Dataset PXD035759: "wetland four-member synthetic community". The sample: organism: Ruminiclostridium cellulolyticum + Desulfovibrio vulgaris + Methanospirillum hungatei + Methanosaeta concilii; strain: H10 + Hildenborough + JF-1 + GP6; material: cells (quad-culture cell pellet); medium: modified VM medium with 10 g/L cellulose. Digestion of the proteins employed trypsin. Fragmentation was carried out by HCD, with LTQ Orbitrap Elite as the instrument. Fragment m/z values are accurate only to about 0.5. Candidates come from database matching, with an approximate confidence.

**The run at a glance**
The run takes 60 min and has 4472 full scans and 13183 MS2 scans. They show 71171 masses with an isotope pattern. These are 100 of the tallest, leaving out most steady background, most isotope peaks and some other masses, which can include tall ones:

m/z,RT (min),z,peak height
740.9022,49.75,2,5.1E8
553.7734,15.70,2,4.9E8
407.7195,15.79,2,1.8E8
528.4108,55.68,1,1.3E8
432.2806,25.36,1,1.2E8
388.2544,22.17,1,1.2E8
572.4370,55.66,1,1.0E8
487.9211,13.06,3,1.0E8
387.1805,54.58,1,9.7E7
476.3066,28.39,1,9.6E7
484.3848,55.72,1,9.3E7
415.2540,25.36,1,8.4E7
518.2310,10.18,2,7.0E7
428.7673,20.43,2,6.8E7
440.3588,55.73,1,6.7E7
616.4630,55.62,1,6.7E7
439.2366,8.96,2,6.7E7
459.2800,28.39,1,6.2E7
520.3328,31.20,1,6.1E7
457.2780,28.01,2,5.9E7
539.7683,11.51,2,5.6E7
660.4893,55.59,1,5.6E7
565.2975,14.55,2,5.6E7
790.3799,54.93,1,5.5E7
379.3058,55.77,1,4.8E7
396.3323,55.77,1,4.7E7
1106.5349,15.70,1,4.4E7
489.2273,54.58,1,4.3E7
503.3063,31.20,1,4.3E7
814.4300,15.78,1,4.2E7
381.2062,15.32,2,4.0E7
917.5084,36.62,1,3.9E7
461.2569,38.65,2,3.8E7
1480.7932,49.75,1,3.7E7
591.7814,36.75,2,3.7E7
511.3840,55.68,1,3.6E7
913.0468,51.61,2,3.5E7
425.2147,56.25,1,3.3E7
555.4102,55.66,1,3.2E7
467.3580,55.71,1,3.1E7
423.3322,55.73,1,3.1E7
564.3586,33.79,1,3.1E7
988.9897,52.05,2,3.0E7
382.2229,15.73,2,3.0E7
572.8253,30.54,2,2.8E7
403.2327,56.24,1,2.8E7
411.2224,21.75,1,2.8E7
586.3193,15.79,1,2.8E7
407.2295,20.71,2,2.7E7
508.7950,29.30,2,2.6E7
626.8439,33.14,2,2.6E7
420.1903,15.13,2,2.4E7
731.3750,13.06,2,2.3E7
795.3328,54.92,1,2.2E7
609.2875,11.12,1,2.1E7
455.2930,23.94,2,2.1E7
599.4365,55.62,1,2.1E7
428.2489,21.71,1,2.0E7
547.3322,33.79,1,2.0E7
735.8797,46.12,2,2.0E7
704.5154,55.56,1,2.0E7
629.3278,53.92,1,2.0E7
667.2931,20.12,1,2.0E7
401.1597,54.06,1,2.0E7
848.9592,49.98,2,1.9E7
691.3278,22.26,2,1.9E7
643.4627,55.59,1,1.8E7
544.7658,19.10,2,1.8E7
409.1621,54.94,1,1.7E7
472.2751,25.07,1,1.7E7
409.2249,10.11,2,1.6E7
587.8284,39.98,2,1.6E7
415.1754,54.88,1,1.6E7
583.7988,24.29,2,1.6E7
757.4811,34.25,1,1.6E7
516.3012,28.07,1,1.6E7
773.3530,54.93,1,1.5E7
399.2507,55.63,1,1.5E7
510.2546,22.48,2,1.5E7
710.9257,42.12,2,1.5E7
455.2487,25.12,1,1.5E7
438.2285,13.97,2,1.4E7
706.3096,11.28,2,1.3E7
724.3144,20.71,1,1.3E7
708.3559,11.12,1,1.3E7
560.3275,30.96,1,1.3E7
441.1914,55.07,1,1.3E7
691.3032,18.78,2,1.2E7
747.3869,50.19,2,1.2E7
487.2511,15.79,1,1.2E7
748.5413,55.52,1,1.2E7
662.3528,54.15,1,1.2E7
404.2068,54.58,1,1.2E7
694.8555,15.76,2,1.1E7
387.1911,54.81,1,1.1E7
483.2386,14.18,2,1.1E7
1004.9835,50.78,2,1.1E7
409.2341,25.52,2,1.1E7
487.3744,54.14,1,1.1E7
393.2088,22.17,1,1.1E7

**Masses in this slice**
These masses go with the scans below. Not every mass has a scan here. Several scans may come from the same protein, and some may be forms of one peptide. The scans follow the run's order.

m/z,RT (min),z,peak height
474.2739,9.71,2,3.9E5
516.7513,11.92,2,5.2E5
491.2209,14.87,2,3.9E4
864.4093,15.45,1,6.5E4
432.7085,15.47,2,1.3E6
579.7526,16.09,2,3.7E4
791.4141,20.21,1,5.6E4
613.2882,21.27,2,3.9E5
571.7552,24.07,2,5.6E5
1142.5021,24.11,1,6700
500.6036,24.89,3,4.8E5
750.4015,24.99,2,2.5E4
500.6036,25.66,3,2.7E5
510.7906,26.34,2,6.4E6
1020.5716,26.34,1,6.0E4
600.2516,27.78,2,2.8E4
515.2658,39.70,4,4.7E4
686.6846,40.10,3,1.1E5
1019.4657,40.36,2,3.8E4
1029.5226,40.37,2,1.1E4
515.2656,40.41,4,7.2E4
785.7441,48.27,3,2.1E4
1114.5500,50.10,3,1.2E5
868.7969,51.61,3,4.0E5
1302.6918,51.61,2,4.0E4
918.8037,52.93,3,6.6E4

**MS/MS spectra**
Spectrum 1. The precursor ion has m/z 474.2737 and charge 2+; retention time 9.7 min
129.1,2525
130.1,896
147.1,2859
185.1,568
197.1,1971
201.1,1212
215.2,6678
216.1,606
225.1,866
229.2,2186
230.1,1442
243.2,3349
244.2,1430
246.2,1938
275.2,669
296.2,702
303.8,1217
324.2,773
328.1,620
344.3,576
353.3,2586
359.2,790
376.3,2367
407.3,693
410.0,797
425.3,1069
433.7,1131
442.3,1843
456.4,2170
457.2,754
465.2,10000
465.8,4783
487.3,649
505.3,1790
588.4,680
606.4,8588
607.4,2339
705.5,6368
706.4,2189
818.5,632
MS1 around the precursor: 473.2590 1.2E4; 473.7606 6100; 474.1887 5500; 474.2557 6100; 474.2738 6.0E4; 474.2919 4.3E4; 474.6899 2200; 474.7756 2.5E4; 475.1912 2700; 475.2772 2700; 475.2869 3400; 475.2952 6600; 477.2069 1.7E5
Peak identities:
147.1,y1
275.2,y2
376.3,y3
505.3,y4
606.4,y5
303.8,y5^2+
705.5,y6
353.3,y6^2+
818.5,y7
410.0,y7^2+
243.2,b2
129.1,y1-H2O
359.2,y3-NH3
487.3,y4-H2O
588.4,y5-H2O
344.3,y6-H2O^2+
225.1,b2-H2O
324.2,b3-H2O
425.3,b4-H2O
215.2,a2
465.2,precursor-H2O^2+
607.4,y5 iso1
706.4,y6 iso1
Candidates:
1) ELVTETKK 99%
Protein: Uncharacterized protein (Ccel_0402, B8I5X0)

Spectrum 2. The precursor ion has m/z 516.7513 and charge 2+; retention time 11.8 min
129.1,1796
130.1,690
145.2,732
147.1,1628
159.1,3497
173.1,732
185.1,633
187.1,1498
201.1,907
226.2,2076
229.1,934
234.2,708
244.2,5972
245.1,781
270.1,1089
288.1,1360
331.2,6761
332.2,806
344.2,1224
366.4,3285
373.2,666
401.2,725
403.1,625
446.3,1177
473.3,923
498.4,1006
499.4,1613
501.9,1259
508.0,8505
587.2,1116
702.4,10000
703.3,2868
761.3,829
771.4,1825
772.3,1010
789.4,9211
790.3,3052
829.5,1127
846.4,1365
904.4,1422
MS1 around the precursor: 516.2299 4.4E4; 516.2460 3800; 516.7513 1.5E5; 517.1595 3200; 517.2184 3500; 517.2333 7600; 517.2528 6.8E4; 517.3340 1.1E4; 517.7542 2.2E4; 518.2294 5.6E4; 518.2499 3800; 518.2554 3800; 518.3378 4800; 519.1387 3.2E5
Peak identities:
147.1,y1
244.2,y2
331.2,y3
446.3,y4
288.1,y5^2+
366.4,y6^2+
846.4,y7
473.3,y8^2+
187.1,b2
587.2,b5
702.4,b6
789.4,b7
129.1,y1-H2O
226.2,y2-H2O
829.5,y7-NH3
771.4,b7-H2O
159.1,a2
508.0,precursor-H2O^2+
703.3,b6 iso1
790.3,b7 iso1
Candidates:
1) SVDREDSPK 99%
Protein: Uncharacterized protein (Ccel_0402, B8I5X0)

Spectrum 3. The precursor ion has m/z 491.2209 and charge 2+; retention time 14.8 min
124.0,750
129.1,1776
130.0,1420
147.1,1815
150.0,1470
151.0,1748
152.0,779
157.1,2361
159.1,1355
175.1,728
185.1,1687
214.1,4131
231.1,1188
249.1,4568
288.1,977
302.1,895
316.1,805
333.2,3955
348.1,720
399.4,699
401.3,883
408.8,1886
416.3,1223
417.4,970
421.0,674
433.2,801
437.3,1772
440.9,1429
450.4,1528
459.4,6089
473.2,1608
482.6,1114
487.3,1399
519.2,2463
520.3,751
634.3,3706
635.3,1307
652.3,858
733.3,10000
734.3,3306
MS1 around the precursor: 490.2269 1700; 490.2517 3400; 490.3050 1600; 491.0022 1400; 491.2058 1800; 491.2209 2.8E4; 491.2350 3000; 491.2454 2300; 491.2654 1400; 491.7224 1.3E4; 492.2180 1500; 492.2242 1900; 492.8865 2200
Peak identities:
147.1,y1
333.2,y2
519.2,y4
634.3,y5
733.3,y6
440.9,y7^2+
249.1,b2
348.1,b3
129.1,y1-H2O
231.1,b2-H2O
159.1,W immonium
635.3,y5 iso1
734.3,y6 iso1
Candidates:
1) TM[Oxidation]VDGEWK 99%
Protein: Histidine biosynthesis bifunctional protein HisIE (hisI, B8I5V7)

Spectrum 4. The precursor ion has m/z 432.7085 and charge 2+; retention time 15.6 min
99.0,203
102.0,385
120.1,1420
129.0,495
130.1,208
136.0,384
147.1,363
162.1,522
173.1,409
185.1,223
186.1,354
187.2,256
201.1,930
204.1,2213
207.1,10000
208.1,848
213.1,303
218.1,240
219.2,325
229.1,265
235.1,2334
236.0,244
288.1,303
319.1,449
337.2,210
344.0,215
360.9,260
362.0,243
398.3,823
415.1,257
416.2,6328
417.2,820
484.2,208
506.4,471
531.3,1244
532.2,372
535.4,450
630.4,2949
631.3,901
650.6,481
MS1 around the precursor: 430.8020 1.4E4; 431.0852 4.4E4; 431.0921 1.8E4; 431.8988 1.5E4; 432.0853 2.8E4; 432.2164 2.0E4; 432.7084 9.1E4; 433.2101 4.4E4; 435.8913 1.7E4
Peak identities:
147.1,y1
204.1,y2
319.1,y3
416.2,y4
531.3,y5
630.4,y6
235.1,b2
186.1,y2-H2O
398.3,y4-H2O
207.1,a2
120.1,F immonium
417.2,y4 iso1
532.2,y5 iso1
631.3,y6 iso1
Candidates:
1) SFVDPN[Deamidated]GK 99%
Protein: Uncharacterized protein (Ccel_0402, B8I5X0)

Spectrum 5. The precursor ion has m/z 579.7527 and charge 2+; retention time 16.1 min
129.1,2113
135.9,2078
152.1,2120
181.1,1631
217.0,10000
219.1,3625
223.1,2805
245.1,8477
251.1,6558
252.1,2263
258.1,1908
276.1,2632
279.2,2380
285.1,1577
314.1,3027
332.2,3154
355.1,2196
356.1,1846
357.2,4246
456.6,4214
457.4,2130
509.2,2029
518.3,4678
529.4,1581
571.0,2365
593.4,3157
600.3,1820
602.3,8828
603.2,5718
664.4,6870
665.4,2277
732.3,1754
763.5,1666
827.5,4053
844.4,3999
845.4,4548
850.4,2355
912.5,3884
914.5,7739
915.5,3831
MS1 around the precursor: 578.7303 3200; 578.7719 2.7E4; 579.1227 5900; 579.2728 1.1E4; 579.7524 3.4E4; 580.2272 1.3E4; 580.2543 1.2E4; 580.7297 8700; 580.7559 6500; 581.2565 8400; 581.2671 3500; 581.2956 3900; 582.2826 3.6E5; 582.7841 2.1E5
Peak identities:
276.1,y2
593.4,y5
664.4,y6
827.5,y7
914.5,y8
245.1,b2
332.2,b3
129.1,y1-H2O
258.1,y2-H2O
314.1,b3-H2O
217.0,a2
571.0,precursor-H2O^2+
665.4,y6 iso1
915.5,y8 iso1
Candidates:
1) DESYAAM[Oxidation]VEK 99%
Protein: Glucanase (cel9Q, Q0PRN4)

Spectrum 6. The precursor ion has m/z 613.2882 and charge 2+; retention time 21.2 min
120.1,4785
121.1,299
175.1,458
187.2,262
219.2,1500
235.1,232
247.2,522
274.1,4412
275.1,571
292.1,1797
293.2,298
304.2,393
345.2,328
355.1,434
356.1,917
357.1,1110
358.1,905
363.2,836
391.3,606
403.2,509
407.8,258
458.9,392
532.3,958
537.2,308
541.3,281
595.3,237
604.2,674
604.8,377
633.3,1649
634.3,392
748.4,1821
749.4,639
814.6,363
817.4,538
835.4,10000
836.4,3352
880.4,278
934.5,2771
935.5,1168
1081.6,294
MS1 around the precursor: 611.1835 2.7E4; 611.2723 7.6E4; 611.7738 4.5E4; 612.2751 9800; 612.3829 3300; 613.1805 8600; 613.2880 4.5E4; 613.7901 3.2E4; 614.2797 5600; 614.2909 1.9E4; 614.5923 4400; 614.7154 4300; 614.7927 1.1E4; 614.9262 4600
Peak identities:
175.1,y1
304.2,y2
403.2,y3
532.3,y4
633.3,y5
748.4,y6
835.4,y7
934.5,y8
1081.6,y9
541.3,y9^2+
292.1,b3
391.3,b4
817.4,y7-H2O
458.9,y8-H2O^2+
274.1,b3-H2O
363.2,a4
120.1,F immonium
634.3,y5 iso1
749.4,y6 iso1
836.4,y7 iso1
935.5,y8 iso1
Candidates:
1) GSFVSDTEVER 99%
Protein: Cell divisionFtsK/SpoIIIE (Ccel_0601, B8I758)

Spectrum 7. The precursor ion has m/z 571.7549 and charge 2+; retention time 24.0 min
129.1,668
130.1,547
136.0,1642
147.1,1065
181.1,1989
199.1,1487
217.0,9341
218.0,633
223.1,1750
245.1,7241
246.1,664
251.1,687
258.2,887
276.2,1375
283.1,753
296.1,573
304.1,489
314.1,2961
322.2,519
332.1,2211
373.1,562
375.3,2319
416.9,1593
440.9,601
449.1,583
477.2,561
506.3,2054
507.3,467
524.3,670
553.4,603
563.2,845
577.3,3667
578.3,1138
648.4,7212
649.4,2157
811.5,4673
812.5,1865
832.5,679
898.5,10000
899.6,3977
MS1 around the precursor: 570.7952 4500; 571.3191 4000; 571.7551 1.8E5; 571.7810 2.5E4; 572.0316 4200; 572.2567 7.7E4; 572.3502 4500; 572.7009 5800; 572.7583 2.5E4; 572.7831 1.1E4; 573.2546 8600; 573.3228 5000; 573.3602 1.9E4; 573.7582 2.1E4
Against scan 5, this peptide measures about 16.00 Da lighter. The peaks in common include scan 5's b2, b3 and y2. Moved by the same mass: scan 5's y5 to 577.3, y6 to 648.4, y7 to 811.5, y8 to 898.5.
Peak identities:
147.1,y1
276.2,y2
375.3,y3
506.3,y4
577.3,y5
648.4,y6
811.5,y7
898.5,y8
245.1,b2
332.1,b3
129.1,y1-H2O
258.2,y2-H2O
440.9,y8-H2O^2+
314.1,b3-H2O
477.2,b4-H2O
217.0,a2
304.1,a3
136.0,Y immonium
507.3,y4 iso1
578.3,y5 iso1
649.4,y6 iso1
812.5,y7 iso1
899.6,y8 iso1
Candidates:
1) DESYAAMVEK 99%
Protein: Glucanase (cel9Q, Q0PRN4)

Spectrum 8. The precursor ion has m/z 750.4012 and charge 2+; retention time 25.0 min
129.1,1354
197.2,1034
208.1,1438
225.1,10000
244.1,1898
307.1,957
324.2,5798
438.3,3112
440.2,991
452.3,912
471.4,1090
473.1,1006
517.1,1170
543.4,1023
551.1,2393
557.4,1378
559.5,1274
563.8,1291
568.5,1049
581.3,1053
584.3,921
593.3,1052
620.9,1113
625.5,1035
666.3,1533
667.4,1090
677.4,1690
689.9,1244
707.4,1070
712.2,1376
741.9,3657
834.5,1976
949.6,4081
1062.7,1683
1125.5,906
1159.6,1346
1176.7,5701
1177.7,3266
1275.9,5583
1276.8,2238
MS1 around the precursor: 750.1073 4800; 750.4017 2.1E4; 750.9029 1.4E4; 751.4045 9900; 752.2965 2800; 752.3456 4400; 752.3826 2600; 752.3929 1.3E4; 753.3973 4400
Peak identities:
584.3,y5
834.5,y7
949.6,y8
1062.7,y9
1176.7,y10
1275.9,y11
225.1,b2
324.2,b3
438.3,b4
666.3,b6
620.9,b11^2+
677.4,b12^2+
129.1,y1-H2O
1159.6,y10-NH3
208.1,b2-NH3
197.2,a2
741.9,precursor-H2O^2+
1177.7,y10 iso1
1276.8,y11 iso1
Candidates:
1) SHVNIDYSRPAIK 99%
Protein: Uncharacterized protein (Ccel_0402, B8I5X0)

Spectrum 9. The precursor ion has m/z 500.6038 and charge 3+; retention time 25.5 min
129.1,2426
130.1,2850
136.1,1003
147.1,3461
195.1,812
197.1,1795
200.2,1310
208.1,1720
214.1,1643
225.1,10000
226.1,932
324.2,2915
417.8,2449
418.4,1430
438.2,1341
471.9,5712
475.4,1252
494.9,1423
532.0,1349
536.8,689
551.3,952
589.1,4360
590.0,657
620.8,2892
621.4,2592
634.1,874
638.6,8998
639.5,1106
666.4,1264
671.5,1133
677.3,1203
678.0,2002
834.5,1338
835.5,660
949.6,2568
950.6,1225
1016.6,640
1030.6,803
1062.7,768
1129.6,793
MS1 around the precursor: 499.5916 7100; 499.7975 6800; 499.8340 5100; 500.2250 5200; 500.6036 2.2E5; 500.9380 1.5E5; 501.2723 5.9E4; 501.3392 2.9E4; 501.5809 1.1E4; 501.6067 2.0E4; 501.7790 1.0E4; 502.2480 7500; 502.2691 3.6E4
Same neutral mass as scan 8, in a different charge state. The peaks in common include scan 8's b3, b4, b6, b11^2+, b12^2+, y7, y8 and y9.
Peak identities:
147.1,y1
671.5,y6
834.5,y7
417.8,y7^2+
949.6,y8
475.4,y8^2+
1062.7,y9
532.0,y9^2+
589.1,y10^2+
638.6,y11^2+
471.9,y12^3+
225.1,b2
324.2,b3
438.2,b4
551.3,b5
666.4,b6
536.8,b9^2+
620.8,b11^2+
677.3,b12^2+
129.1,y1-H2O
130.1,y1-NH3
197.1,a2
494.9,precursor-H2O^3+
136.1,Y immonium
835.5,y7 iso1
950.6,y8 iso1
Candidates:
1) SHVNIDYSRPAIK 99%
Protein: Uncharacterized protein (Ccel_0402, B8I5X0)

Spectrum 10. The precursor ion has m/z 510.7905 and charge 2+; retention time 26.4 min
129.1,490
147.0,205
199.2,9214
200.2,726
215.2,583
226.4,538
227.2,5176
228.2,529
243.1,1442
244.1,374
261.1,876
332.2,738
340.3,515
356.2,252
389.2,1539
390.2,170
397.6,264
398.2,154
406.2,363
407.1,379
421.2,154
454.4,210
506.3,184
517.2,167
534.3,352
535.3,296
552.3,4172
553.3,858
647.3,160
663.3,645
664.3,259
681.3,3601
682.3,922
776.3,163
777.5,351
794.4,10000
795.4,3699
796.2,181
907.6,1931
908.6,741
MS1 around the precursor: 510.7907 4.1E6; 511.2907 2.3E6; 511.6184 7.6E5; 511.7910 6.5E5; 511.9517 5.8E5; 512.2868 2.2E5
Peak identities:
147.0,y1
261.1,y2
332.2,y3
389.2,y4
552.3,y5
681.3,y6
794.4,y7
397.6,y7^2+
907.6,y8
454.4,y8^2+
227.2,b2
340.3,b3
129.1,y1-H2O
243.1,y2-H2O
534.3,y5-H2O
663.3,y6-H2O
777.5,y7-NH3
199.2,a2
390.2,y4 iso1
553.3,y5 iso1
682.3,y6 iso1
795.4,y7 iso1
908.6,y8 iso1
Candidates:
1) LLLEYGANK 99%
Protein: Ankyrin (Ccel_1493, B8I220)

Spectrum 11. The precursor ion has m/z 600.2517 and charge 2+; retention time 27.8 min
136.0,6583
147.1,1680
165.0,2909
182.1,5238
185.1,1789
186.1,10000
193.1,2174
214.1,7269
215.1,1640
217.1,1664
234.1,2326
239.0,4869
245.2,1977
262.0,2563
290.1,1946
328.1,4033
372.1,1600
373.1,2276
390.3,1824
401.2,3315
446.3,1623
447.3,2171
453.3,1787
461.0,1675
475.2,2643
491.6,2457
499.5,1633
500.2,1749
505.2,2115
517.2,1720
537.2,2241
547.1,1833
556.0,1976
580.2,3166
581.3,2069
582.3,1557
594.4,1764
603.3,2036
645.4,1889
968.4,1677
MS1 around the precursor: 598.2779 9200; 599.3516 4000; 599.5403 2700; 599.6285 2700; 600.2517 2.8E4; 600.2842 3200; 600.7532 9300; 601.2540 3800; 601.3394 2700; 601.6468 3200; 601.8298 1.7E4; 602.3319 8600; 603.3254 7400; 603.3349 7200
Peak identities:
182.1,y1
239.0,y2
214.1,b2
328.1,b3
475.2,b4
603.3,b5
580.2,y5-NH3
968.4,y8-H2O
186.1,a2
136.0,Y immonium
Candidates:
1) NVNFQDENGY 99%
Protein: Ankyrin (Ccel_1493, B8I220)

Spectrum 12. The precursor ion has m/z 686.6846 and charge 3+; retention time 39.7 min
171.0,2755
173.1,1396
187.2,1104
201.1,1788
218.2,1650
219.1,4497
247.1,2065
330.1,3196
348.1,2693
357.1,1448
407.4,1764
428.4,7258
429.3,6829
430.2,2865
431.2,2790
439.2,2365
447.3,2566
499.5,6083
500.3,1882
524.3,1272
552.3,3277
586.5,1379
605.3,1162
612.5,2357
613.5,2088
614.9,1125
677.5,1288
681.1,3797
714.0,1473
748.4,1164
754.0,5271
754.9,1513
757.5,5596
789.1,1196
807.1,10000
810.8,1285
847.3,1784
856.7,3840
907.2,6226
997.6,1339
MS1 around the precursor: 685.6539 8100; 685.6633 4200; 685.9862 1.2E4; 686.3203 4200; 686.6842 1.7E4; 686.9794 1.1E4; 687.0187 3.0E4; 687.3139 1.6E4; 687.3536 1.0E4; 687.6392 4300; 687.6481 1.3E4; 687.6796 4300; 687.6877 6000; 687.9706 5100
Peak identities:
447.3,y3
605.3,y5
407.4,y7^2+
997.6,y9
499.5,y9^2+
754.0,y14^2+
810.8,y15^2+
586.5,y16^3+
439.2,b4
552.3,b5
748.4,b7
847.3,b8
187.2,a2
524.3,a5
681.1,precursor-H2O^3+
Candidates:
1) DVSHLPVVVDPSHATGNWK 90%
Protein: Phospho-2-dehydro-3-deoxyheptonate aldolase (Ccel_2071, B8I3Y3)

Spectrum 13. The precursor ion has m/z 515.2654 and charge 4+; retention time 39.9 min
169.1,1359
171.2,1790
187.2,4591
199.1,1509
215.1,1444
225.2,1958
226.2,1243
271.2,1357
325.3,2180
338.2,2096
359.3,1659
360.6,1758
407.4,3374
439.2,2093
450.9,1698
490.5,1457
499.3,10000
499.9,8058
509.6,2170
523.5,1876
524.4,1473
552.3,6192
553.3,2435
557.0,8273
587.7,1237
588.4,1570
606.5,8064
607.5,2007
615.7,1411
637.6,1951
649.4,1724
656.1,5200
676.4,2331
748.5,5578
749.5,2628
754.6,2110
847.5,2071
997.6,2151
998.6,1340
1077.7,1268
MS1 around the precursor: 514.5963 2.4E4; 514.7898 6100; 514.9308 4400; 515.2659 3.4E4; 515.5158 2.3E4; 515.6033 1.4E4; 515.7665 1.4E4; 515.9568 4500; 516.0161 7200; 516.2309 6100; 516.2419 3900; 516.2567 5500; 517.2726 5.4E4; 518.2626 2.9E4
The same neutral mass as scan 12, at another charge and at about the same time. Recurring here: that scan's b4, b5, b7, b8, y7^2+, y9 and y9^2+.
Peak identities:
676.4,y6
407.4,y7^2+
450.9,y8^2+
997.6,y9
499.3,y9^2+
557.0,y10^2+
606.5,y11^2+
656.1,y12^2+
615.7,y17^3+
215.1,b2
439.2,b4
552.3,b5
649.4,b6
325.3,b6^2+
748.5,b7
847.5,b8
490.5,y9-H2O^2+
187.2,a2
553.3,b5 iso1
749.5,b7 iso1
998.6,y9 iso1
Candidates:
1) DVSHLPVVVDPSHATGNWK 99%
Protein: Phospho-2-dehydro-3-deoxyheptonate aldolase (Ccel_2071, B8I3Y3)

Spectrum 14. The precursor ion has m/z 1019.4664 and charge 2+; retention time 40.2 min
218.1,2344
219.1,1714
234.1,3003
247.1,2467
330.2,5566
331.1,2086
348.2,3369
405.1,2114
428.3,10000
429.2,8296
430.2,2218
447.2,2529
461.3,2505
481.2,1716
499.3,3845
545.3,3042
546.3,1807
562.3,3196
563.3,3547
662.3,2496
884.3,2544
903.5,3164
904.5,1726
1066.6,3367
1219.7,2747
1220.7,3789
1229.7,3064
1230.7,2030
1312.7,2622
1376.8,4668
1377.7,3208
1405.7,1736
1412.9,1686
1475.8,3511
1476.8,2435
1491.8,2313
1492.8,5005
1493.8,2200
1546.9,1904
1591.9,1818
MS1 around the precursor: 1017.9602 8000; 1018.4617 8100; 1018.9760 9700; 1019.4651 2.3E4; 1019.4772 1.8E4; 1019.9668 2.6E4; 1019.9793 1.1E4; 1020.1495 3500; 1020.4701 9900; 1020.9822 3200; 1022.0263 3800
Peak identities:
234.1,y2
461.3,y4
562.3,y5
903.5,y8
1066.6,y9
1229.7,y10
1376.8,y11
1475.8,y12
1546.9,y13
405.1,b4
563.3,b6
662.3,b7
545.3,b6-H2O or y5-NH3
904.5,y8 iso1
1230.7,y10 iso1
1377.7,y11 iso1
1476.8,y12 iso1
Candidates:
1) AAM[Oxidation]DSAVM[Oxidation]YYNNLTNISK 98%
Protein: cellulase (Ccel_2530, B8I693)

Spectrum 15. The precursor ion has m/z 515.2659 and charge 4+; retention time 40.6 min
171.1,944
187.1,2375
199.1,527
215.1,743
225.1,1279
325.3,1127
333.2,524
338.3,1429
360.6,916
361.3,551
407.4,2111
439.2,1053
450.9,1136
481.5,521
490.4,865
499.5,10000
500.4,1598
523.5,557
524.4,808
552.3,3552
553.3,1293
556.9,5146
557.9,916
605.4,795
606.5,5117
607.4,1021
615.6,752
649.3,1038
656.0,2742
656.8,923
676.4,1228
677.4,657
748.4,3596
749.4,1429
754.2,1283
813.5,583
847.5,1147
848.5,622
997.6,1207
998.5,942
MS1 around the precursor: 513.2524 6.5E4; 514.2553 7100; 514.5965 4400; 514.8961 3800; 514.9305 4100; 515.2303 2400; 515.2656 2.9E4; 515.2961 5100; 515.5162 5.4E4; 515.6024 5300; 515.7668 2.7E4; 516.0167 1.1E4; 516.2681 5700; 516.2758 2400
The same precursor as scan 13. Shared peaks include scan 13's y7^2+, y8^2+, y9, y9^2+, y10^2+, y11^2+, y12^2+ and y17^3+.
Peak identities:
333.2,y2
605.4,y5
676.4,y6
813.5,y7
407.4,y7^2+
450.9,y8^2+
997.6,y9
499.5,y9^2+
556.9,y10^2+
606.5,y11^2+
656.0,y12^2+
754.2,y14^2+
615.6,y17^3+
215.1,b2
439.2,b4
552.3,b5
649.3,b6
325.3,b6^2+
748.4,b7
847.5,b8
490.4,y9-H2O^2+
187.1,a2
553.3,b5 iso1
677.4,y6 iso1
749.4,b7 iso1
848.5,b8 iso1
998.5,y9 iso1
Candidates:
1) DVSHLPVVVDPSHATGNWK 99%
Protein: Phospho-2-dehydro-3-deoxyheptonate aldolase (Ccel_2071, B8I3Y3)

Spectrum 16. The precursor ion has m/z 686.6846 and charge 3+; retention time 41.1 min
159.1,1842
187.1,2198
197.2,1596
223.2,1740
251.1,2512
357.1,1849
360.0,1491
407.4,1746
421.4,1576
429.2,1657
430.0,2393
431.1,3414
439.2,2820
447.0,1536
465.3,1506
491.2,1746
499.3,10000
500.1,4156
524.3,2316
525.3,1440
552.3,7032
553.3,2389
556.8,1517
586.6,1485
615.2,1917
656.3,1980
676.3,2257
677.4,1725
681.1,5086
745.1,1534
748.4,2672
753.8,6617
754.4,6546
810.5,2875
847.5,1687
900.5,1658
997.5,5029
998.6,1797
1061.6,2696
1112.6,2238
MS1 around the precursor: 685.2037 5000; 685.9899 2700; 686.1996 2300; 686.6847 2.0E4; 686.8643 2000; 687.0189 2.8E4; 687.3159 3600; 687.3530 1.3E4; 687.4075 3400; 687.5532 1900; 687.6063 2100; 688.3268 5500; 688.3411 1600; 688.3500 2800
Same precursor as scan 12. The peaks in common include scan 12's b7, b8, y7^2+, y9, y9^2+, y14^2+, y15^2+ and y16^3+.
Peak identities:
676.3,y6
407.4,y7^2+
900.5,y8
997.5,y9
499.3,y9^2+
1112.6,y10
556.8,y10^2+
753.8,y14^2+
810.5,y15^2+
586.6,y16^3+
439.2,b4
552.3,b5
748.4,b7
847.5,b8
1061.6,b10
429.2,y3-H2O
745.1,y14-H2O^2+
197.2,b2-H2O
187.1,a2
524.3,a5
159.1,W immonium
553.3,b5 iso1
998.6,y9 iso1
Candidates:
1) DVSHLPVVVDPSHATGNWK 99%
Protein: Phospho-2-dehydro-3-deoxyheptonate aldolase (Ccel_2071, B8I3Y3)

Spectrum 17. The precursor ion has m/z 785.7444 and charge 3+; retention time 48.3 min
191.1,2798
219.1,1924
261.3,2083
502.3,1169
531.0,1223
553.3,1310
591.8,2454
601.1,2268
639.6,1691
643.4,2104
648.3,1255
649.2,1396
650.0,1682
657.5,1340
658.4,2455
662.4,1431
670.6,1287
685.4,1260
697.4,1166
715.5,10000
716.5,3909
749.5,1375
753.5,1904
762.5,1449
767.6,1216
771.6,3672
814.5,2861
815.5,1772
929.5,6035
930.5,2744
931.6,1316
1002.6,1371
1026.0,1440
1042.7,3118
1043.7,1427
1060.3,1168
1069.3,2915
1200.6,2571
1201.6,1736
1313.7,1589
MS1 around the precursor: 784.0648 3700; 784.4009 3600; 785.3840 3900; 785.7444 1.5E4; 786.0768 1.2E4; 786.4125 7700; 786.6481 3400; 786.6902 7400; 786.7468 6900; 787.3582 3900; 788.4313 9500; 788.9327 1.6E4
Peak identities:
261.3,y3
502.3,y5
658.4,y7
715.5,y8
814.5,y9
929.5,y10
1042.7,y11
1026.0,y20^2+
1069.3,y21^2+
219.1,b2
1200.6,b11
601.1,b11^2+
1313.7,b12
657.5,b12^2+
771.6,b14^2+
697.4,y8-H2O
1060.3,y21-H2O^2+
591.8,b11-H2O^2+
762.5,b14-H2O^2+
191.1,a2
716.5,y8 iso1
815.5,y9 iso1
930.5,y10 iso1
1043.7,y11 iso1
1201.6,b11 iso1
Candidates:
1) FASSELQ[Deamidated]HTPTIIDVGGVQIGGK 90%
Protein: Phospho-2-dehydro-3-deoxyheptonate aldolase (Ccel_2071, B8I3Y3)

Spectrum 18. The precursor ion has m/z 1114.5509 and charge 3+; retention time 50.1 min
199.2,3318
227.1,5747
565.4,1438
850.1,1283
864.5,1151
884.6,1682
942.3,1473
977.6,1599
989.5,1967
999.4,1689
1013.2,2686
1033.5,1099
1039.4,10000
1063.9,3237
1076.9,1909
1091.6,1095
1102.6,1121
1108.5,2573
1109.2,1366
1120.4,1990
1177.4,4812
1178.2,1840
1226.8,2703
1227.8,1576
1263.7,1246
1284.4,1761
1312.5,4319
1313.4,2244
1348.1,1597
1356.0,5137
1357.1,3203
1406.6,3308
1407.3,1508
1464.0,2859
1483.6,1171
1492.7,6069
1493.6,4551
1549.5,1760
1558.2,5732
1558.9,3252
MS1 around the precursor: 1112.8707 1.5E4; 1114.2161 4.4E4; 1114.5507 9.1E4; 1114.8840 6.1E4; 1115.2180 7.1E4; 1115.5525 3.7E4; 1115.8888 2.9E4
Peak identities:
565.4,y5
864.5,y8
1091.6,y10
1263.7,y12
884.6,y16^2+
942.3,y17^2+
977.6,y18^2+
1013.2,y19^2+
1063.9,y20^2+
1120.4,y21^2+
1177.4,y22^2+
1226.8,y23^2+
1312.5,y25^2+
1356.0,y26^2+
1406.6,y27^2+
1464.0,y28^2+
1492.7,y29^2+
1558.2,y30^2+
1076.9,y31^3+
227.1,b2
1102.6,b11
1039.4,b20^2+
199.2,a2
1483.6,y29-H2O^2+ or y29-NH3^2+
1108.5,precursor-H2O^3+
Candidates:
1) ILMGDTSGNVNLTAADFNKDGDINAIDYAALK at M+1 55%
2) ILMGDTSGNVNLTAADFN[Deamidated]KDGDINAIDYAALK 20%
3) ILMGDTSGN[Deamidated]VNLTAADFNKDGDINAIDYAALK 15%
4) ILMGDTSGNVN[Deamidated]LTAADFNKDGDINAIDYAALK 10%
Deamidation and a 13C precursor both add about 1 Da.
Protein: Glucanase (cel9Q, Q0PRN4)

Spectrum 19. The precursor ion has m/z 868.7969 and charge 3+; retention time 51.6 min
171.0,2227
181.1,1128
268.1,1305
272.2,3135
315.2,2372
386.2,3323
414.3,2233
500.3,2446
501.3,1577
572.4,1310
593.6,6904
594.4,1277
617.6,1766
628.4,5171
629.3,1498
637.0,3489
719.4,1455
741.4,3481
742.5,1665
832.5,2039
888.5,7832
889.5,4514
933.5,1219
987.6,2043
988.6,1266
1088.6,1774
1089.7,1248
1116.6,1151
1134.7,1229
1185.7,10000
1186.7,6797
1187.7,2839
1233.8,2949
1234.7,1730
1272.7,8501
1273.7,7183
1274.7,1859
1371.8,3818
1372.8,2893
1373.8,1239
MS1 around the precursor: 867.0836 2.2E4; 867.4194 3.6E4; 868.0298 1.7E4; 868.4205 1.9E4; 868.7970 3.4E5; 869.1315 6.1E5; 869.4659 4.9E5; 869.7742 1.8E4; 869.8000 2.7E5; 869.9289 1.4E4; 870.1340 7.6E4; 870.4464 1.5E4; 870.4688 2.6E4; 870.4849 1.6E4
Peak identities:
272.2,y2
386.2,y3
500.3,y4
628.4,y5
741.4,y6
888.5,y7
987.6,y8
1088.6,y9
1185.7,y10
593.6,y10^2+
1272.7,y11
637.0,y11^2+
1371.8,y12
171.0,b2
315.2,b4
414.3,b5
572.4,b7
719.4,b8
832.5,b9
933.5,b10
1134.7,b12
1233.8,b13
617.6,b13^2+
1116.6,b12-H2O
629.3,y5 iso1
742.5,y6 iso1
889.5,y7 iso1
988.6,y8 iso1
1089.7,y9 iso1
1186.7,y10 iso1
1234.7,b13 iso1
1273.7,y11 iso1
1372.8,y12 iso1
Candidates:
1) AVSGVSAFLTSNVVSPTVFLQNNPR 99%
Protein: Uncharacterized protein (Ccel_0402, B8I5X0)

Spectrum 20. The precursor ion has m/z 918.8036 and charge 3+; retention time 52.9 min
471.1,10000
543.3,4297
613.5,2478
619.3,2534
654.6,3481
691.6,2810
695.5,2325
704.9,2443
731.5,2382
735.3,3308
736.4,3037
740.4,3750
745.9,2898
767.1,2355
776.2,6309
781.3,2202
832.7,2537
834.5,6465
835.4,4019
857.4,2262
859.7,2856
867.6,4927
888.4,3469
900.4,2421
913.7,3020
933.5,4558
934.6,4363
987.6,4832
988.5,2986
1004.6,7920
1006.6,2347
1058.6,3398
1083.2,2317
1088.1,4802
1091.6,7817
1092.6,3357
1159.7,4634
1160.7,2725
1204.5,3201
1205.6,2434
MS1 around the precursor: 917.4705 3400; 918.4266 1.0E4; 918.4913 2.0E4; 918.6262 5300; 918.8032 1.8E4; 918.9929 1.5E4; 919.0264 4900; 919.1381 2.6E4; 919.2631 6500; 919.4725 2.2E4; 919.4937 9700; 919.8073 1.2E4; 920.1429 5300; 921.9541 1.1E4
Peak identities:
735.3,y6
834.5,y7
933.5,y8
1004.6,y9
1091.6,y10
1204.5,y11
1006.6,y19^2+
704.9,b14^2+
740.4,b15^2+
776.2,b16^2+
832.7,b17^2+
731.5,b15-H2O^2+
767.1,b16-H2O^2+
835.4,y7 iso1
1092.6,y10 iso1
1205.6,y11 iso1
Candidates:
1) ATAPASDEIKPEVVAAISAVVNEMGER 90%
Protein: Conserved carboxylase region (Ccel_1736, B8I2U4)

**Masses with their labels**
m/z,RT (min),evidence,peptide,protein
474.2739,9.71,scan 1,ELVTETKK,Uncharacterized protein (B8I5X0)
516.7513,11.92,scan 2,SVDREDSPK,Uncharacterized protein (B8I5X0)
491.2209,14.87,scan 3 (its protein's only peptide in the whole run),TM[Oxidation]VDGEWK,hisI (rests on one peptide)
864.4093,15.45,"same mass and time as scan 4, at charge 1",SFVDPN[Deamidated]GK,Uncharacterized protein (B8I5X0)
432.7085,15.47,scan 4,SFVDPN[Deamidated]GK,Uncharacterized protein (B8I5X0)
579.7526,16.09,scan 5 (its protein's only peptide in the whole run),DESYAAM[Oxidation]VEK,cel9Q (rests on one peptide)
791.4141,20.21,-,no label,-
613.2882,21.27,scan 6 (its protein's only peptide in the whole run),GSFVSDTEVER,Cell divisionFtsK/SpoIIIE (B8I758) (rests on one peptide)
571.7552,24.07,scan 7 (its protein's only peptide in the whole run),DESYAAMVEK,cel9Q (rests on one peptide)
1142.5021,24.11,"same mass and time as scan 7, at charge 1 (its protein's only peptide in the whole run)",DESYAAMVEK,cel9Q (rests on one peptide)
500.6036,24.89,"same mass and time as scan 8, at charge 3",SHVNIDYSRPAIK,Uncharacterized protein (B8I5X0)
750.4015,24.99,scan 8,SHVNIDYSRPAIK,Uncharacterized protein (B8I5X0)
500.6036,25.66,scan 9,SHVNIDYSRPAIK,Uncharacterized protein (B8I5X0)
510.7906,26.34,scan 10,LLLEYGANK,Ankyrin (B8I220)
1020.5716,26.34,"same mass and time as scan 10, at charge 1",LLLEYGANK,Ankyrin (B8I220)
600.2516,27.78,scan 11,NVNFQDENGY,Ankyrin (B8I220)
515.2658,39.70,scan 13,DVSHLPVVVDPSHATGNWK,Phospho-2-dehydro-3-deoxyheptonate aldolase (B8I3Y3)
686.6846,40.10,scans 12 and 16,DVSHLPVVVDPSHATGNWK,Phospho-2-dehydro-3-deoxyheptonate aldolase (B8I3Y3)
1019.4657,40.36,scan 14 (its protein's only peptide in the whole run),AAM[Oxidation]DSAVM[Oxidation]YYNNLTNISK,cellulase (B8I693) (rests on one peptide)
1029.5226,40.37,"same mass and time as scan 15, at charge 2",DVSHLPVVVDPSHATGNWK,Phospho-2-dehydro-3-deoxyheptonate aldolase (B8I3Y3)
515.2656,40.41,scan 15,DVSHLPVVVDPSHATGNWK,Phospho-2-dehydro-3-deoxyheptonate aldolase (B8I3Y3)
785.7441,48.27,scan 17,FASSELQ[Deamidated]HTPTIIDVGGVQIGGK,Phospho-2-dehydro-3-deoxyheptonate aldolase (B8I3Y3)
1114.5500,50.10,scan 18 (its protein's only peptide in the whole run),ILMGDTSGNVNLTAADFNKDGDINAIDYAALK at M+1 (uncertain),cel9Q (rests on one peptide)
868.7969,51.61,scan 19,AVSGVSAFLTSNVVSPTVFLQNNPR,Uncharacterized protein (B8I5X0)
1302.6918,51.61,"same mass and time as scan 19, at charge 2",AVSGVSAFLTSNVVSPTVFLQNNPR,Uncharacterized protein (B8I5X0)
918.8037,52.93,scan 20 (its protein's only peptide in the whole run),ATAPASDEIKPEVVAAISAVVNEMGER,Conserved carboxylase region (B8I2U4) (rests on one peptide)

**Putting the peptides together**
- Scans 1, 2, 4, 8, 9 and 19: 5 peptides of Uncharacterized protein (Ccel_0402, B8I5X0). These scans cover residues 46-58, 70-94, 247-254, 310-317 and 359-367 of its 372 residues.
- Scans 5, 7 and 18: 2 peptides of Glucanase (cel9Q, Q0PRN4). These scans cover residues 305-314 and 678-709 of its 715 residues.
- Scans 10 and 11: 2 peptides of Ankyrin (Ccel_1493, B8I220). These scans cover residues 33-42 and 94-102 of its 123 residues.
- Scans 12, 13, 15, 16 and 17: 2 peptides of Phospho-2-dehydro-3-deoxyheptonate aldolase (Ccel_2071, B8I3Y3). These scans cover residues 71-93 and 260-278 of its 337 residues.